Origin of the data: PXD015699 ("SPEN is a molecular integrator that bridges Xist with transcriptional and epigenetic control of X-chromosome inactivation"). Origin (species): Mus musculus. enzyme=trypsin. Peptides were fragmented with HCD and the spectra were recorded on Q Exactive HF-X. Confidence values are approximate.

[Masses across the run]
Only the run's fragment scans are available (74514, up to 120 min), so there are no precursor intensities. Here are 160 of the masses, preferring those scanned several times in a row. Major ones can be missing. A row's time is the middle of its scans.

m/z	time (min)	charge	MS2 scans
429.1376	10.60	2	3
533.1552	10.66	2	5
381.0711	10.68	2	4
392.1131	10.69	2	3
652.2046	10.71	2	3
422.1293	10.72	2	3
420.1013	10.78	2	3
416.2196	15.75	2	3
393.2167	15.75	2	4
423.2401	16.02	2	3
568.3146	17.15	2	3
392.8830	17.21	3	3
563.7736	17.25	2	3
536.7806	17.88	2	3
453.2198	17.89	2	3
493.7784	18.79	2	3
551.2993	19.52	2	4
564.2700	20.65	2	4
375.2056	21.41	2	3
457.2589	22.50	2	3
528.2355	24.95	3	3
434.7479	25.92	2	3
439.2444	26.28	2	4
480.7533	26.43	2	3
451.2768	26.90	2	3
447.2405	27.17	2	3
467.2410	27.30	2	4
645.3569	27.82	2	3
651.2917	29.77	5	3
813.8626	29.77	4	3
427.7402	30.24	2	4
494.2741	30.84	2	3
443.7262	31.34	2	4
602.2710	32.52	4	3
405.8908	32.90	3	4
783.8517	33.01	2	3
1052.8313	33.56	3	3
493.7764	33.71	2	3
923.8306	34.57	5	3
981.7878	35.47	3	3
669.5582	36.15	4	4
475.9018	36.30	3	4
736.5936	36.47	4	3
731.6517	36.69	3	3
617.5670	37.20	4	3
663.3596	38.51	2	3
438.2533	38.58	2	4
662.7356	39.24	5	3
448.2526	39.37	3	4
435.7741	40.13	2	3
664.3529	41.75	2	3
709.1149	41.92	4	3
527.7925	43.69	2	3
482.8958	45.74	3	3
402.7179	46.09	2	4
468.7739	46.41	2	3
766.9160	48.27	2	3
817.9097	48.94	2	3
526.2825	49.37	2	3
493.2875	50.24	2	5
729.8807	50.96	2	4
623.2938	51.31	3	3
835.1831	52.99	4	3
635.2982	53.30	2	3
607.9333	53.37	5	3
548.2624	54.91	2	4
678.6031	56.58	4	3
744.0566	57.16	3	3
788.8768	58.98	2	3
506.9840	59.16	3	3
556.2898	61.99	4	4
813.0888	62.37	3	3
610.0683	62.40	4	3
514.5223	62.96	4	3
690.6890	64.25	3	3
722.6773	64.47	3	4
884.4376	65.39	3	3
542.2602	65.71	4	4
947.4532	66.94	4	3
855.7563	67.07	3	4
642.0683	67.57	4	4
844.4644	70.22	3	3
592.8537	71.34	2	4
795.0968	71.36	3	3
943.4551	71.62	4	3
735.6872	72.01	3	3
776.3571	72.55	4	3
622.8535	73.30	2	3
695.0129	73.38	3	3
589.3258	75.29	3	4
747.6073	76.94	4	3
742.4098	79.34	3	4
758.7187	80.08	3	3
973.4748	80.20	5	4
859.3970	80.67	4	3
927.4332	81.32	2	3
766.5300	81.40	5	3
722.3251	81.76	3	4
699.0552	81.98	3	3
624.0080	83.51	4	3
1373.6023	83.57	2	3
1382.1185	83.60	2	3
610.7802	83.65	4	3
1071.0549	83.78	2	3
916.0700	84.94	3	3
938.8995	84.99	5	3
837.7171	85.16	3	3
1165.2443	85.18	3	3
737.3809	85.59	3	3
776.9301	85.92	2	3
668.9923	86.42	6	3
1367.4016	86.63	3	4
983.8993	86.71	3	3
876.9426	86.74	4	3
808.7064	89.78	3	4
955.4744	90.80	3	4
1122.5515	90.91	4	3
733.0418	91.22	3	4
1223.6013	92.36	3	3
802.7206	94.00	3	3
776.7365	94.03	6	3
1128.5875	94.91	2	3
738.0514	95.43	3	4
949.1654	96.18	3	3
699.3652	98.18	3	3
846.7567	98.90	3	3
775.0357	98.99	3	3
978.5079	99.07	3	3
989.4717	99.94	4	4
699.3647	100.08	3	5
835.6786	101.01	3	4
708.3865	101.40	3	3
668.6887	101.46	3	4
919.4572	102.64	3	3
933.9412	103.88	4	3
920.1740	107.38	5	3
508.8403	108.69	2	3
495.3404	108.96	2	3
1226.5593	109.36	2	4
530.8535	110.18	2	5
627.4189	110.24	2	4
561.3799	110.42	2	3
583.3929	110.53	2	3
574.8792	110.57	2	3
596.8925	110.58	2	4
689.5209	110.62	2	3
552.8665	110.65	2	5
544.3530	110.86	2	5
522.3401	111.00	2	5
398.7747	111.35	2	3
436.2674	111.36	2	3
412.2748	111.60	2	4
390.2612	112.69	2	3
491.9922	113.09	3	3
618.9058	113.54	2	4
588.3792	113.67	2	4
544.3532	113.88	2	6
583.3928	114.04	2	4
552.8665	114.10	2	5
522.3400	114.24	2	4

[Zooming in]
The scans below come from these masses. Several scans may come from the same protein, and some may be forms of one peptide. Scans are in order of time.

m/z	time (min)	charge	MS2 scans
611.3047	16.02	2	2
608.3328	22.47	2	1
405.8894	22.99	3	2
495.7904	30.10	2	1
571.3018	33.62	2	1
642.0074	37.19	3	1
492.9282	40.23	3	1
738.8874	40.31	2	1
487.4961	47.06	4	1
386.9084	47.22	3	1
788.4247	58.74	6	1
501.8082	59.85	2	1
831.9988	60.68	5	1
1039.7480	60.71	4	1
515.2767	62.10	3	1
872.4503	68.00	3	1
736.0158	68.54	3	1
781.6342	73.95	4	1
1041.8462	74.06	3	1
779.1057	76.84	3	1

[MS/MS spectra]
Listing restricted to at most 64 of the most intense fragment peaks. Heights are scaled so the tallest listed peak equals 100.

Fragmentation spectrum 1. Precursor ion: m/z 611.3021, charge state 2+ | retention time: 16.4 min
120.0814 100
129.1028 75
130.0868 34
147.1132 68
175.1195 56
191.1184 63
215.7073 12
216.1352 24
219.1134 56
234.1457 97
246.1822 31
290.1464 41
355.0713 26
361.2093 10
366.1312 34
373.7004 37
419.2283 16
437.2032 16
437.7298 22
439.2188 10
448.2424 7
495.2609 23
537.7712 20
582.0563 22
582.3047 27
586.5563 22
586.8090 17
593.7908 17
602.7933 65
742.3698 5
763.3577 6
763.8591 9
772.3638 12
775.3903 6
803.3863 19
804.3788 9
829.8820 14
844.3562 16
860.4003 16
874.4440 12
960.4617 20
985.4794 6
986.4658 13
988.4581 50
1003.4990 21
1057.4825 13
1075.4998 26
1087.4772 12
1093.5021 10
Interpretation: FAENRANGQSK
Reliability: 99%
Fragment ions:
- 120.0814: Imm-F
- 129.1028: y1-H2O
- 130.0868: y1-NH3
- 147.1132: y1
- 191.1184: a2
- 216.1352: y2-H2O
- 219.1134: b2
- 234.1457: y2
- 419.2283: y4
- 437.7298: y8++
- 537.7712: y10++
- 602.7933: prec-NH3++
- 775.3903: a7
- 803.3863: b7
- 860.4003: b8
- 874.4440: y8
- 960.4617: a9
- 985.4794: y9-H2O
- 986.4658: y9-NH3
- 988.4581: b9
- 1003.4990: y9
- 1057.4825: b10-H2O
- 1075.4998: b10

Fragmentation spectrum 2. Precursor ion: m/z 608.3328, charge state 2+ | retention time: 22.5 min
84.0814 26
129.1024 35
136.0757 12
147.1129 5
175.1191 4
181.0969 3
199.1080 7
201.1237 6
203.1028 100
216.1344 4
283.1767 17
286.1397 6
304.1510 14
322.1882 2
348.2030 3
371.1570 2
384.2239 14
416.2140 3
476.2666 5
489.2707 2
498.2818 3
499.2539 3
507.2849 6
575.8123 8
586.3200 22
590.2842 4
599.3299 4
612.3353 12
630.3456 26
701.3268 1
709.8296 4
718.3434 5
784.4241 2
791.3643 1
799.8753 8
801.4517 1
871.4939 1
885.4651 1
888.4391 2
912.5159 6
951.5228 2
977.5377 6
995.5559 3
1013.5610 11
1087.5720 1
Interpretation: KSEATIPGKTPS
Reliability: 99%
Fragment ions:
- 84.0814: Imm-K-NH3
- 199.1080: b2-NH3
- 203.1028: y2
- 216.1344: b2
- 283.1767: int PGK
- 286.1397: y3-H2O
- 304.1510: y3
- 384.2239: int PGKT
- 416.2140: b4
- 489.2707: y5
- 498.2818: b10-H2O++
- 499.2539: b5-H2O
- 507.2849: b10++
- 586.3200: y6
- 599.3299: prec-H2O++
- 612.3353: b6-H2O
- 630.3456: b6
- 784.4241: b8
- 871.4939: y9
- 912.5159: b9
- 995.5559: b10-H2O
- 1013.5610: b10
- 1087.5720: y11

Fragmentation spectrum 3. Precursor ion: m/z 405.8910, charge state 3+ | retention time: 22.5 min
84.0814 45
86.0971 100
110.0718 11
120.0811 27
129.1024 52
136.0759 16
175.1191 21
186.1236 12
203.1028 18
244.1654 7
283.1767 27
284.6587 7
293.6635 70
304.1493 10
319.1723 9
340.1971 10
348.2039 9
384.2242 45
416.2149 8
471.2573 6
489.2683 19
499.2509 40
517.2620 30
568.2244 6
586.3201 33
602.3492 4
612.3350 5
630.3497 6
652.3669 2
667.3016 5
Same neutral mass as scan 2, at another charge and at about the same time. The peaks in common include that scan's b4, b6, y2, y3, y5 and y6.
Interpretation: KSEATIPGKTPS
Reliability: 99%
Fragment ions:
- 84.0814: Imm-K-NH3
- 86.0971: Imm-L/I
- 186.1236: int GK
- 203.1028: y2
- 283.1767: int PGK
- 284.6587: y6-H2O++
- 293.6635: y6++
- 304.1493: y3
- 384.2242: int PGKT
- 416.2149: b4
- 471.2573: y5-H2O
- 489.2683: y5
- 499.2509: b5-H2O
- 517.2620: b5
- 586.3201: y6
- 602.3492: a6
- 612.3350: b6-H2O
- 630.3497: b6

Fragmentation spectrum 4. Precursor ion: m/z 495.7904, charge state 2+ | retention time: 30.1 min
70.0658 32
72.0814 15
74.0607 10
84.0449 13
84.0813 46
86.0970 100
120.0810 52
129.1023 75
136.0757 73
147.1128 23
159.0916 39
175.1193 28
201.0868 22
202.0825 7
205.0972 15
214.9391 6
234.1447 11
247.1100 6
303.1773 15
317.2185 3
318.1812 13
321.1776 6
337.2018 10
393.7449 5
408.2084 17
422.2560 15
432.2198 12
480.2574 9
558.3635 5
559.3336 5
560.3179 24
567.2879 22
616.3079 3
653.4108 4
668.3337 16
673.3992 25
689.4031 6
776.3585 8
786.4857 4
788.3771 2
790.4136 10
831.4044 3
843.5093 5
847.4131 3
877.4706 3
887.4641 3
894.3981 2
Interpretation: FGILKEQR
Reliability: 99%
Fragment ions:
- 84.0449: Imm-E-H2O
- 84.0813: Imm-K-NH3
- 86.0970: Imm-L/I
- 120.0810: Imm-F
- 175.1193: y1
- 205.0972: b2
- 303.1773: y2
- 318.1812: b3
- 337.2018: y5++
- 393.7449: y6++
- 422.2560: y7++
- 432.2198: y3
- 560.3179: y4
- 673.3992: y5
- 786.4857: y6
- 843.5093: y7
Probable second peptide in the scan: GCYTSGTFR/2 at m/z 496.22, with y4 480.2574, y5 567.2879, y6 668.3337, y7 831.4044

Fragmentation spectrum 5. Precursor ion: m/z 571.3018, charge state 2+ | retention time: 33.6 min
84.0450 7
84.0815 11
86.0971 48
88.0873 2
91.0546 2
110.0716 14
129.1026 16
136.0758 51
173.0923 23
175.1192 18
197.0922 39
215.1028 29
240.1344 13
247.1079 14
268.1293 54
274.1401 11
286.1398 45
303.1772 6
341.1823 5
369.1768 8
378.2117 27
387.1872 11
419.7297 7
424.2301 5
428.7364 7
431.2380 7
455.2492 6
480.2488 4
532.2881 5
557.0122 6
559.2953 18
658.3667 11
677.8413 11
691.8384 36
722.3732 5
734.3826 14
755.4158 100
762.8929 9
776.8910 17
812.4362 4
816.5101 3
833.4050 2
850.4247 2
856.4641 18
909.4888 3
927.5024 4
Interpretation: [+42.0106]-ATATPVQQQR
Reliability: 99%
Fragment ions:
- 84.0450: Imm-Q-NH3
- 173.0923: int TA
- 175.1192: y1
- 197.0922: b2-H2O
- 215.1028: b2
- 268.1293: b3-H2O
- 274.1401: int TAT
- 286.1398: b3
- 303.1772: y2
- 369.1768: b4-H2O
- 378.2117: y6++
- 387.1872: b4
- 419.7297: y7-H2O++
- 428.7364: y7++
- 431.2380: y3
- 455.2492: y8-H2O++
- 559.2953: y4
- 658.3667: y5
- 755.4158: y6
- 856.4641: y7
- 909.4888: y8-H2O
- 927.5024: y8

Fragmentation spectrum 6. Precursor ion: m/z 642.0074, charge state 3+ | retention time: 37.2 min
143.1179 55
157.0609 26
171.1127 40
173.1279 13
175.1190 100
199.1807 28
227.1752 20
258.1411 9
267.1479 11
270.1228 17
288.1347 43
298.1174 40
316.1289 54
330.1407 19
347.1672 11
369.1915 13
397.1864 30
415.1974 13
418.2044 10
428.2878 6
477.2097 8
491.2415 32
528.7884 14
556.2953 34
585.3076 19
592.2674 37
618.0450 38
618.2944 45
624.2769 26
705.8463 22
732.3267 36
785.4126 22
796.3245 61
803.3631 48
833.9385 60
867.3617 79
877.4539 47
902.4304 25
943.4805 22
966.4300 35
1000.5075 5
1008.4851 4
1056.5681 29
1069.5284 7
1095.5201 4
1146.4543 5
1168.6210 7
Interpretation: GISPMNRPPLSDKNIER
Reliability: 90%
Fragment ions:
- 143.1179: a2
- 171.1127: b2
- 175.1190: y1
- 556.2953: y14+++
- 585.3076: y15+++
- 785.4126: y13++
- 833.9385: y14++
- 877.4539: y15++
- 1168.6210: y10

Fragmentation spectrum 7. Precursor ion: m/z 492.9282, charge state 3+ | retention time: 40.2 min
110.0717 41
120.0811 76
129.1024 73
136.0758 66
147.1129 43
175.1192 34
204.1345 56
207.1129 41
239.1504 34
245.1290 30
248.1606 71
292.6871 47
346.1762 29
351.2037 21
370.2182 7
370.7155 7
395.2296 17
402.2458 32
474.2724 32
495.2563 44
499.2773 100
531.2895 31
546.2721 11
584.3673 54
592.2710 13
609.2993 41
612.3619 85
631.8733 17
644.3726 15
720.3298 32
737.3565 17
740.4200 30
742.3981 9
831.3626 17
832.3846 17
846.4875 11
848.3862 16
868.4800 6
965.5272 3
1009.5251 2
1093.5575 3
Interpretation: VRWGIQQNSGFGK
Reliability: 99%
Fragment ions:
- 120.0811: b2-NH3++
- 129.1024: y1-H2O
- 147.1129: y1
- 204.1345: y2
- 239.1504: b2-NH3
- 351.2037: y3
- 370.7155: b6++
- 495.2563: y5
- 499.2773: b4
- 584.3673: a5
- 592.2710: y6-NH3
- 609.2993: y6
- 612.3619: b5
- 720.3298: y7-NH3
- 737.3565: y7
- 740.4200: b6
- 848.3862: y8-NH3
- 868.4800: b7

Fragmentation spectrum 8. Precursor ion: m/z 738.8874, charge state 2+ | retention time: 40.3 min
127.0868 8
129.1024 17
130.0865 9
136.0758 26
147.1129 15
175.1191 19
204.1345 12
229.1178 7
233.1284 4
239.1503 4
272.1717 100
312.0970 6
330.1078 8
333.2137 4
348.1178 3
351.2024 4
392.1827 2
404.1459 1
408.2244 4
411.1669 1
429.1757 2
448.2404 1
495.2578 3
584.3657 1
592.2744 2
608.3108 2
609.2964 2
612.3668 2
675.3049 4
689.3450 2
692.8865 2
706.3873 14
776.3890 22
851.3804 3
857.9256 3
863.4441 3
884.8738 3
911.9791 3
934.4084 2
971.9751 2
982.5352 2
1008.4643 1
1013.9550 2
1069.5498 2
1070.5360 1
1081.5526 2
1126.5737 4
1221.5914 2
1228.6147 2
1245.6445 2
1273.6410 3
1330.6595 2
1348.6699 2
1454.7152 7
The same neutral mass as scan 7, in a different charge state and at about the same time. Recurring here: that scan's b5, y1, y2, y3, y5 and y6.
Interpretation: VRWGIQQNSGFGK
Reliability: 99%
Fragment ions:
- 129.1024: y1-H2O
- 130.0865: y1-NH3
- 147.1129: y1
- 204.1345: y2
- 239.1503: b2-NH3
- 351.2024: y3
- 408.2244: y4
- 495.2578: y5
- 584.3657: a5
- 592.2744: y6-NH3
- 609.2964: y6
- 612.3668: b5
- 689.3450: y12++
- 982.5352: b8
- 1069.5498: b9
- 1126.5737: b10
- 1221.5914: y11
- 1245.6445: a11
- 1273.6410: b11
- 1330.6595: b12

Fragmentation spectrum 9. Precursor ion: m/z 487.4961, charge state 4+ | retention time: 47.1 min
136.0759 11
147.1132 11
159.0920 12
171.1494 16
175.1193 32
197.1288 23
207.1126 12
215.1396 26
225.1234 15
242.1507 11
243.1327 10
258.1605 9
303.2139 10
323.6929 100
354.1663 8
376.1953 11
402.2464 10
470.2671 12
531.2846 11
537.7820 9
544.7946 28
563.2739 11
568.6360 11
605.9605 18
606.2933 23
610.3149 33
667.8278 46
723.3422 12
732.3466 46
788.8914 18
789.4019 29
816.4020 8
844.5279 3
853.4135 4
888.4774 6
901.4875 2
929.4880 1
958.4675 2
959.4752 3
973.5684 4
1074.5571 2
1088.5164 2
Interpretation: IQELEDMLAKERDNSR
Reliability: 99%
Fragment ions:
- 175.1193: y1
- 225.1234: b2-NH3
- 242.1507: b2
- 354.1663: b3-NH3
- 376.1953: y3
- 544.7946: y9++
- 610.3149: y10++
- 667.8278: y11++
- 723.3422: y12-H2O++
- 732.3466: y12++
- 788.8914: y13++
- 853.4135: y14++
- 958.4675: y8-NH3
- 959.4752: y8-NH3 isotope

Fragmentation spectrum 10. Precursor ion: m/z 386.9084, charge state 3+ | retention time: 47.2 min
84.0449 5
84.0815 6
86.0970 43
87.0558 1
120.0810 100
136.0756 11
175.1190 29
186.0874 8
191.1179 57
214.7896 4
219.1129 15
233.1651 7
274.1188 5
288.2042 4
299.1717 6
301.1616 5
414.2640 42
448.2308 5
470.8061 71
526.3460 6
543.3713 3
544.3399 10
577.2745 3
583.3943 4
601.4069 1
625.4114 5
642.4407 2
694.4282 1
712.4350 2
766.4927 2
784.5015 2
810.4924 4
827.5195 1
Interpretation: AFLGQVLVRR
Reliability: 99%
Fragment ions:
- 84.0449: Imm-Q-NH3
- 86.0970: Imm-L/I
- 120.0810: Imm-F
- 175.1190: y1
- 186.0874: int GQ
- 191.1179: a2
- 219.1129: b2
- 299.1717: int LGQ
- 414.2640: y7++
- 470.8061: y8++
- 526.3460: y4-NH3
- 543.3713: y4
- 544.3399: y9++
- 625.4114: y5-NH3
- 642.4407: y5
- 810.4924: b8-H2O
- 827.5195: y7

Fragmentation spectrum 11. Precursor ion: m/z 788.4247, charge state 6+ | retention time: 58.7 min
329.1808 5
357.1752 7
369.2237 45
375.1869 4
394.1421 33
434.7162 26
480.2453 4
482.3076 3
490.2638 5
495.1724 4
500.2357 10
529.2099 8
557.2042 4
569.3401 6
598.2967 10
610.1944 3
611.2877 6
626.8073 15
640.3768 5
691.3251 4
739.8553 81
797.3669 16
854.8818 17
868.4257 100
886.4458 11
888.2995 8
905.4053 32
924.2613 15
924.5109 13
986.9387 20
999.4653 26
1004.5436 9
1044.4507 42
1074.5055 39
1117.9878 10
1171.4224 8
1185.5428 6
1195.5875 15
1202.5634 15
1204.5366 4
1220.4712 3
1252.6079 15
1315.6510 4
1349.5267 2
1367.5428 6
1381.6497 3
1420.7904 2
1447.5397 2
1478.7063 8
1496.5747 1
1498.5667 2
Interpretation: unidentified
Part of the spectrum fits: MFDYTDDPEGPVMPGSHSVER/3 at m/z 789.34, with b3 394.1421, y4 490.2638, b4 557.2042, y8 868.4257, y9 999.4653, b10 1171.4224, y11 1195.5875, y12 1252.6079, b12 1367.5428, y13 1381.6497, y14 1478.7063

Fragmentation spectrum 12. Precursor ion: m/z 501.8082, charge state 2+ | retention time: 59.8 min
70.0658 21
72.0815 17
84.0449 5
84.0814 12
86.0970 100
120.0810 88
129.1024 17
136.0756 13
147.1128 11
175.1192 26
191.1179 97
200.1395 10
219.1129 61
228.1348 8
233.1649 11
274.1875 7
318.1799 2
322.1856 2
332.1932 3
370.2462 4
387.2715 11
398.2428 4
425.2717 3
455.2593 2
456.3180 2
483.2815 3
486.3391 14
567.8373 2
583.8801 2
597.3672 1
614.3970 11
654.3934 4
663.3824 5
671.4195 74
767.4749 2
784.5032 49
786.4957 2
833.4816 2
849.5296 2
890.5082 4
Compared with scan 10, the neutral mass is about 156.10 Da lighter. Recurring here: scan 10's b2 and y1. Shifted by that mass: that scan's y4 to 387.2715 (y3 here), y5 to 486.3391 (y4 here), y7 to 671.4195 (y6 here).
Interpretation: AFLGQVLVR
Reliability: 99%
Fragment ions:
- 72.0815: Imm-V
- 84.0449: Imm-Q-NH3
- 86.0970: Imm-L/I
- 120.0810: Imm-F
- 175.1192: y1
- 191.1179: a2
- 200.1395: int QV-CO
- 219.1129: b2
- 228.1348: int QV
- 274.1875: y2
- 318.1799: int FLG
- 332.1932: b3
- 370.2462: y3-NH3
- 387.2715: y3
- 398.2428: int LGQV
- 486.3391: y4
- 597.3672: y5-NH3
- 614.3970: y5
- 654.3934: y6-NH3
- 671.4195: y6
- 767.4749: y7-NH3
- 784.5032: y7

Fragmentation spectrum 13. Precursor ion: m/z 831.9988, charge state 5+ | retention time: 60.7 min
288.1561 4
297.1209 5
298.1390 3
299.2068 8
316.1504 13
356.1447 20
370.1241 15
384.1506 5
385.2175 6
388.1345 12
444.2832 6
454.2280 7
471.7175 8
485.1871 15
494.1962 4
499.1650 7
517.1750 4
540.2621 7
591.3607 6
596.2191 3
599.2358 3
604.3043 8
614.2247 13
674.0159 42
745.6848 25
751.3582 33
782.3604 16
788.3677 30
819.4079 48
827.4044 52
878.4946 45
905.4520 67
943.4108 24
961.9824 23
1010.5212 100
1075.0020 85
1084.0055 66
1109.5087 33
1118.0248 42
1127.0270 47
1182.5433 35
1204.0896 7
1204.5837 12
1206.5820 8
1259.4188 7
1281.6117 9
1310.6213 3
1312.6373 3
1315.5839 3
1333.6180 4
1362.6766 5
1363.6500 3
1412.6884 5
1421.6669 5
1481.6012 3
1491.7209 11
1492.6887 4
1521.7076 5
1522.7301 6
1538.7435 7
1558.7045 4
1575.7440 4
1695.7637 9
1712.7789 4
Interpretation: STVFKTTIPEEEEEEEEEPIGVAVEEERFHQQGAPR
Reliability: 90%
Fragment ions:
- 288.1561: b3
- 356.1447: int PEE
- 370.1241: int EEE-H2O
- 388.1345: int EEE
- 444.2832: int KTTI
- 485.1871: int PEEE
- 517.1750: int EEEE
- 604.3043: y10-H2O++
- 674.0159: y18+++
- 827.4044: y14++
- 878.4946: b8
- 905.4520: y16++
- 961.9824: y17++
- 1010.5212: y18++
- 1204.0896: y21++
- 1204.5837: y21++ isotope
- 1362.6766: b12
- 1491.7209: b13
- 1521.7076: b27-H2O++

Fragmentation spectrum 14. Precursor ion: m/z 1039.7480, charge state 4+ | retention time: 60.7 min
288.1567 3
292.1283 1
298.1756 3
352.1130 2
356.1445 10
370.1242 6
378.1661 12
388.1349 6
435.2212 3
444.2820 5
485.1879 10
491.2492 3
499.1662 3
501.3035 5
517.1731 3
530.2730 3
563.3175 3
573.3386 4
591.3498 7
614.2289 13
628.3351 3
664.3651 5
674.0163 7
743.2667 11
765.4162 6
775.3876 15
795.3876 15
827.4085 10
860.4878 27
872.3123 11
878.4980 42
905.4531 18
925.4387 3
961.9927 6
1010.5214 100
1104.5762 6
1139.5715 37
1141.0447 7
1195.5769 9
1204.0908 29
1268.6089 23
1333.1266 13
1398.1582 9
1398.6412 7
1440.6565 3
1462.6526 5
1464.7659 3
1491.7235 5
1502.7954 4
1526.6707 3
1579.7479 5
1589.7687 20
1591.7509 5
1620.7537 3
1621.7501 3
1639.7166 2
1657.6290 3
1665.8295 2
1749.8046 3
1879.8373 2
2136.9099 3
The same neutral mass as scan 13, in a different charge state and at about the same time. Recurring here: scan 13's b8, b13, y14++, y16++, y17++, y18++, y18+++ and y21++.
Interpretation: STVFKTTIPEEEEEEEEEPIGVAVEEERFHQQGAPR
Reliability: 90%
Fragment ions:
- 288.1567: b3
- 356.1445: int PEE
- 370.1242: int EEE-H2O
- 388.1349: int EEE
- 435.2212: b4
- 444.2820: int KTTI
- 485.1879: int PEEE
- 517.1731: int EEEE
- 563.3175: b5
- 614.2289: int PEEEE
- 664.3651: b6
- 674.0163: y18+++
- 765.4162: b7
- 827.4085: y14++
- 860.4878: b8-H2O
- 878.4980: b8
- 905.4531: y16++
- 961.9927: y17++
- 1010.5214: y18++
- 1104.5762: b10
- 1139.5715: y20++
- 1195.5769: y21-NH3++
- 1204.0908: y21++
- 1268.6089: y22++
- 1333.1266: y23++
- 1491.7235: b13
- 1526.6707: y26++
- 1620.7537: b14
- 1621.7501: b14 isotope
- 1639.7166: y28++
- 1749.8046: b15
- 2136.9099: b18

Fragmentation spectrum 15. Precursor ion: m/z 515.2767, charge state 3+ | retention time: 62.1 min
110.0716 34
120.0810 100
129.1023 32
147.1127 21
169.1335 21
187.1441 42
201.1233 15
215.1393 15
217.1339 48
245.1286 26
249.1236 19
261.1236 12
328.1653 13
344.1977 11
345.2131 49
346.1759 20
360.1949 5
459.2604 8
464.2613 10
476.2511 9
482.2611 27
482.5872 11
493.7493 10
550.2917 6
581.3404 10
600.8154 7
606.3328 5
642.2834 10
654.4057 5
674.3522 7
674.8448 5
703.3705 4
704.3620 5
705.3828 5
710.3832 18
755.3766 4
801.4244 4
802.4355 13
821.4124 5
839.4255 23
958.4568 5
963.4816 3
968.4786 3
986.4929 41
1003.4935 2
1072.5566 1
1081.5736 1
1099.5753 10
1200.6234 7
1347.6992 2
Interpretation: VPFTIFEEVHPTK
Reliability: 99%
Fragment ions:
- 110.0716: Imm-H
- 120.0810: Imm-F
- 129.1023: y1-H2O
- 147.1127: y1
- 169.1335: a2
- 187.1441: int TI-CO
- 215.1393: int TI
- 217.1339: int PF-CO
- 245.1286: int PF
- 249.1236: int FT
- 328.1653: int PFT-H2O
- 344.1977: b3
- 345.2131: y3
- 346.1759: int PFT
- 459.2604: int PFTI
- 464.2613: y4-H2O
- 493.7493: y8++
- 550.2917: y9++
- 581.3404: y5
- 600.8154: y10++
- 606.3328: int PFTIF
- 674.3522: y11++
- 710.3832: y6
- 821.4124: y7-H2O
- 839.4255: y7
- 963.4816: b8
- 968.4786: y8-H2O
- 986.4929: y8
- 1081.5736: y9-H2O
- 1099.5753: y9
- 1200.6234: y10
- 1347.6992: y11

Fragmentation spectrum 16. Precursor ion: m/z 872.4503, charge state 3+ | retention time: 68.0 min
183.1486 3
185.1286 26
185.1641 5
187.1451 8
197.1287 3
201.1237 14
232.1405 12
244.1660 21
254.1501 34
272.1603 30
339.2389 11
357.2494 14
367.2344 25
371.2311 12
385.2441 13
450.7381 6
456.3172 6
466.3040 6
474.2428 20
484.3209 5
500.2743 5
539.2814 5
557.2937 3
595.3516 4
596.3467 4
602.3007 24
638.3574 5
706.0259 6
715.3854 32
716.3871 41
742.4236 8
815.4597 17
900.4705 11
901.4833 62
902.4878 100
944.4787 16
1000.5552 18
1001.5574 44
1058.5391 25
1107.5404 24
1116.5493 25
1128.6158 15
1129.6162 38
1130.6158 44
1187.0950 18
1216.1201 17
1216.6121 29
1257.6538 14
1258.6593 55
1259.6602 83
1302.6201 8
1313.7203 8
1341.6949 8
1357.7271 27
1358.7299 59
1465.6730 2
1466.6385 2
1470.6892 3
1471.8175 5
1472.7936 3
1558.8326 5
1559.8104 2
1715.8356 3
Interpretation: AITVDPIRGNLYWTDWNREAPK
Reliability: 90%
Fragment ions:
- 185.1286: b2
- 244.1660: y2
- 357.2494: a4
- 367.2344: b4-H2O
- 385.2441: b4
- 450.7381: y7++
- 500.2743: b5
- 900.4705: y7
- 1058.5391: y17++
- 1107.5404: y18-NH3++
- 1116.5493: y9
- 1216.1201: y20++
- 1216.6121: y20++ isotope
- 1302.6201: y10
- 1313.7203: b12
- 1465.6730: y11
Probable second peptide in the scan: LASIVEQVSVLQNQGR/2 at m/z 870.98, with y2 232.1405, b3 272.1603, y4 474.2428, y5 602.3007, y6 715.3854, y8 901.4833, y9 1000.5552, y10 1128.6158, y11 1257.6538

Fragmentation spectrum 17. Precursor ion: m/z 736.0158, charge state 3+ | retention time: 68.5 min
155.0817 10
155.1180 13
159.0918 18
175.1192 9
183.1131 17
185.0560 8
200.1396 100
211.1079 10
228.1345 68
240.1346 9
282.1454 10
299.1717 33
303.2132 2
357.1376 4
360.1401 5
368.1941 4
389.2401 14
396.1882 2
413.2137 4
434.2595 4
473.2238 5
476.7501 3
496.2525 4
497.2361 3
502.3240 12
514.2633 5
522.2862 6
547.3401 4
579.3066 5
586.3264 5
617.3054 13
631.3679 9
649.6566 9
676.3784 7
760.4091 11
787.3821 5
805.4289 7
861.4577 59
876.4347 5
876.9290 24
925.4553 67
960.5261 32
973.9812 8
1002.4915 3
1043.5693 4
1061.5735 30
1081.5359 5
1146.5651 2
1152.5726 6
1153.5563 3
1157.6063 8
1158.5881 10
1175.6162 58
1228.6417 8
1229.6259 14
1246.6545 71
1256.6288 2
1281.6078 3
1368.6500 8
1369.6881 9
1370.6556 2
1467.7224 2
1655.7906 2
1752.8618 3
Interpretation: DSGPPPSTVSEAEFEEIMKR
Reliability: 99%
Fragment ions:
- 175.1192: y1
- 185.0560: b2-H2O
- 303.2132: y2
- 357.1376: b4
- 434.2595: y3
- 476.7501: y7++
- 547.3401: y4
- 649.6566: y17+++
- 676.3784: y5
- 805.4289: y6
- 876.9290: y15++
- 925.4553: y16++
- 973.9812: y17++
- 1002.4915: y18++
- 1081.5359: y8
- 1152.5726: y9
- 1281.6078: y10
- 1368.6500: y11
- 1467.7224: y12
- 1655.7906: y14
- 1752.8618: y15

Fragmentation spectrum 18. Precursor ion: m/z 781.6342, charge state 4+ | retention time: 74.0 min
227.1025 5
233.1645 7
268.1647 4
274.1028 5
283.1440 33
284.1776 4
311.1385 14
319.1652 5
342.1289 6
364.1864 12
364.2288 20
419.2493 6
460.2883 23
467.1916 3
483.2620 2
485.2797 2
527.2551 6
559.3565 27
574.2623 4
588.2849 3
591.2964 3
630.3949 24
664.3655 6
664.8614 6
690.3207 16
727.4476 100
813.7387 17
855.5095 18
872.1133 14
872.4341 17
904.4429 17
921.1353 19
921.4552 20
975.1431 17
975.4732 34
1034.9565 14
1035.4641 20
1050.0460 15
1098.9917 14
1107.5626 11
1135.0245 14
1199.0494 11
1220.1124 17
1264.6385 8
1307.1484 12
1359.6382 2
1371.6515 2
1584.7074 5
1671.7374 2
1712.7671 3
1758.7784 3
Interpretation: SIYFSSPEDHSGRLGPEFFDQPAVTLAR
Reliability: 90%
Fragment ions:
- 227.1025: int PE
- 268.1647: int LGP
- 283.1440: int YF-CO
- 311.1385: int YF
- 342.1289: int PED
- 364.1864: b3
- 364.2288: y7++
- 419.2493: y8-H2O++
- 460.2883: y4
- 559.3565: y5
- 630.3949: y6
- 727.4476: y7
- 813.7387: y22+++
- 855.5095: y8
- 975.1431: y26+++
- 975.4732: y26+++ isotope
- 1135.0245: b20++
- 1199.0494: b21++
- 1220.1124: y22++
- 1307.1484: y24++
- 1371.6515: y25-H2O++

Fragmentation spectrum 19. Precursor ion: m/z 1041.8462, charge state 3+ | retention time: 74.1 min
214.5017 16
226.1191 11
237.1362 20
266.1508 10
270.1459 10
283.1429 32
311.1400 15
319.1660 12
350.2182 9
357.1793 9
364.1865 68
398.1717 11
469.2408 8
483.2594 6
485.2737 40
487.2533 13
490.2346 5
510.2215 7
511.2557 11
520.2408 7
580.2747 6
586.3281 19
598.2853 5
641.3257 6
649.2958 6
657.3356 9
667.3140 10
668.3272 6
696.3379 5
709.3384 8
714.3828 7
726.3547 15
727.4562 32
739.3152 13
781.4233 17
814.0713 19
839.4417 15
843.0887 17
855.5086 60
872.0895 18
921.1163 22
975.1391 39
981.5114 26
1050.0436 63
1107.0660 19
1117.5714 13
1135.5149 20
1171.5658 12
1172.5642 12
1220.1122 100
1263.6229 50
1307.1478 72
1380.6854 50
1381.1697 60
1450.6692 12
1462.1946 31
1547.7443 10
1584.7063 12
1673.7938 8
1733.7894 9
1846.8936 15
Same neutral mass as scan 18, at another charge and at about the same time. The peaks in common include that scan's b3, y7, y8, y22++, y24++ and y26+++.
Interpretation: SIYFSSPEDHSGRLGPEFFDQPAVTLAR
Reliability: 90%
Fragment ions:
- 226.1191: int QP
- 283.1429: int YF-CO
- 311.1400: int YF
- 364.1865: b3
- 398.1717: int YFS
- 483.2594: a4
- 511.2557: b4
- 580.2747: b5-H2O
- 598.2853: b5
- 667.3140: b6-H2O
- 727.4562: y7
- 855.5086: y8
- 975.1391: y26+++
- 1107.0660: y20++
- 1171.5658: y21++
- 1220.1122: y22++
- 1263.6229: y23++
- 1307.1478: y24++
- 1380.6854: y25++
- 1462.1946: y26++

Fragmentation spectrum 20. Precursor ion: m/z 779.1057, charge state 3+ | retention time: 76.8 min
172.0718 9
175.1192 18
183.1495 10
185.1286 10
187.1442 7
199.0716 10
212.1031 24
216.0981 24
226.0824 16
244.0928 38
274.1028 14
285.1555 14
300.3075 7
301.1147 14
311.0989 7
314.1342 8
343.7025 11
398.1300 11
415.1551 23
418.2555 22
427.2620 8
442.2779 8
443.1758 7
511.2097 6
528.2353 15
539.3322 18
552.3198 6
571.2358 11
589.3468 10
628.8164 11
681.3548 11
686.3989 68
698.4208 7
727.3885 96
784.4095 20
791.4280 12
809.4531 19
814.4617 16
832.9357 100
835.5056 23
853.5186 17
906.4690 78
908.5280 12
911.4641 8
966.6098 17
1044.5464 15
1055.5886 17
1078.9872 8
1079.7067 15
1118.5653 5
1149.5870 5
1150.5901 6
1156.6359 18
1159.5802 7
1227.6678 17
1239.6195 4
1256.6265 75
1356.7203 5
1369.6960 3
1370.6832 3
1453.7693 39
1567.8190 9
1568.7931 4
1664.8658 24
Interpretation: GALKPVSVTLLPDTEQPPFLGR
Reliability: 90%
Fragment ions:
- 175.1192: y1
- 314.1342: int PDT
- 343.7025: y6++
- 418.2555: b9-H2O++
- 427.2620: b9++
- 443.1758: int PDTE
- 571.2358: int PDTEQ
- 589.3468: y5
- 628.8164: y11++
- 686.3989: y6
- 814.4617: y7
- 835.5056: b9-H2O
- 853.5186: b9
- 966.6098: b10
- 1044.5464: y9
- 1159.5802: y10
- 1256.6265: y11
- 1369.6960: y12

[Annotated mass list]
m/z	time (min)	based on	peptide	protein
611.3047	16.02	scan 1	FAENRANGQSK	Cpsf7
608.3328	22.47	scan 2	KSEATIPGKTPS	D8Ertd738e
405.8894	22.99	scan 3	KSEATIPGKTPS	D8Ertd738e
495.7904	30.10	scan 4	FGILKEQR	Fyttd1
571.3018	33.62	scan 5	[+42.0106]-ATATPVQQQR	Lmnb1
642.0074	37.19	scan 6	GISPMNRPPLSDKNIER	Fyttd1
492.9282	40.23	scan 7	VRWGIQQNSGFGK	Fyttd1
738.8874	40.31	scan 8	VRWGIQQNSGFGK	Fyttd1
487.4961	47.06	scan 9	IQELEDMLAKERDNSR	Lmnb1
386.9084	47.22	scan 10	AFLGQVLVRR	Mpg
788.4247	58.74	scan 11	not assigned	-
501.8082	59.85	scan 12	AFLGQVLVR	Mpg
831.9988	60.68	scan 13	STVFKTTIPEEEEEEEEEPIGVAVEEERFHQQGAPR	Lmnb1
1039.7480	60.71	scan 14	STVFKTTIPEEEEEEEEEPIGVAVEEERFHQQGAPR	Lmnb1
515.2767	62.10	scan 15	VPFTIFEEVHPTK	Espl1
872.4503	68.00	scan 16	AITVDPIRGNLYWTDWNREAPK	Nid2
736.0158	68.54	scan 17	DSGPPPSTVSEAEFEEIMKR	Cpsf7
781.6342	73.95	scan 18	SIYFSSPEDHSGRLGPEFFDQPAVTLAR	Mpg
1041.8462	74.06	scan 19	SIYFSSPEDHSGRLGPEFFDQPAVTLAR	Mpg
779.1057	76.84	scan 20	GALKPVSVTLLPDTEQPPFLGR	Mpg

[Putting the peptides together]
- Scans 1 and 17: 2 peptides of Cleavage and polyadenylation specificity factor subunit 7 (Cpsf7, Q8BTV2). These scans cover residues 115-125 and 324-343 of its 471 residues.
- Scans 4, 6, 7 and 8: 3 peptides of UAP56-interacting factor (Fyttd1, Q91Z49). These scans cover residues 69-81, 115-131 and 294-301 of its 317 residues.
- Scans 5, 9, 13 and 14: 3 peptides of Lamin-B1 (Lmnb1, P14733). These scans cover residues 2-11, 322-337 and 544-579 of its 588 residues.
- Scans 10, 12, 18, 19 and 20: 4 peptides of DNA-3-methyladenine glycosylase (Mpg, Q04841). These scans cover residues 13-34 and 93-130 of its 333 residues.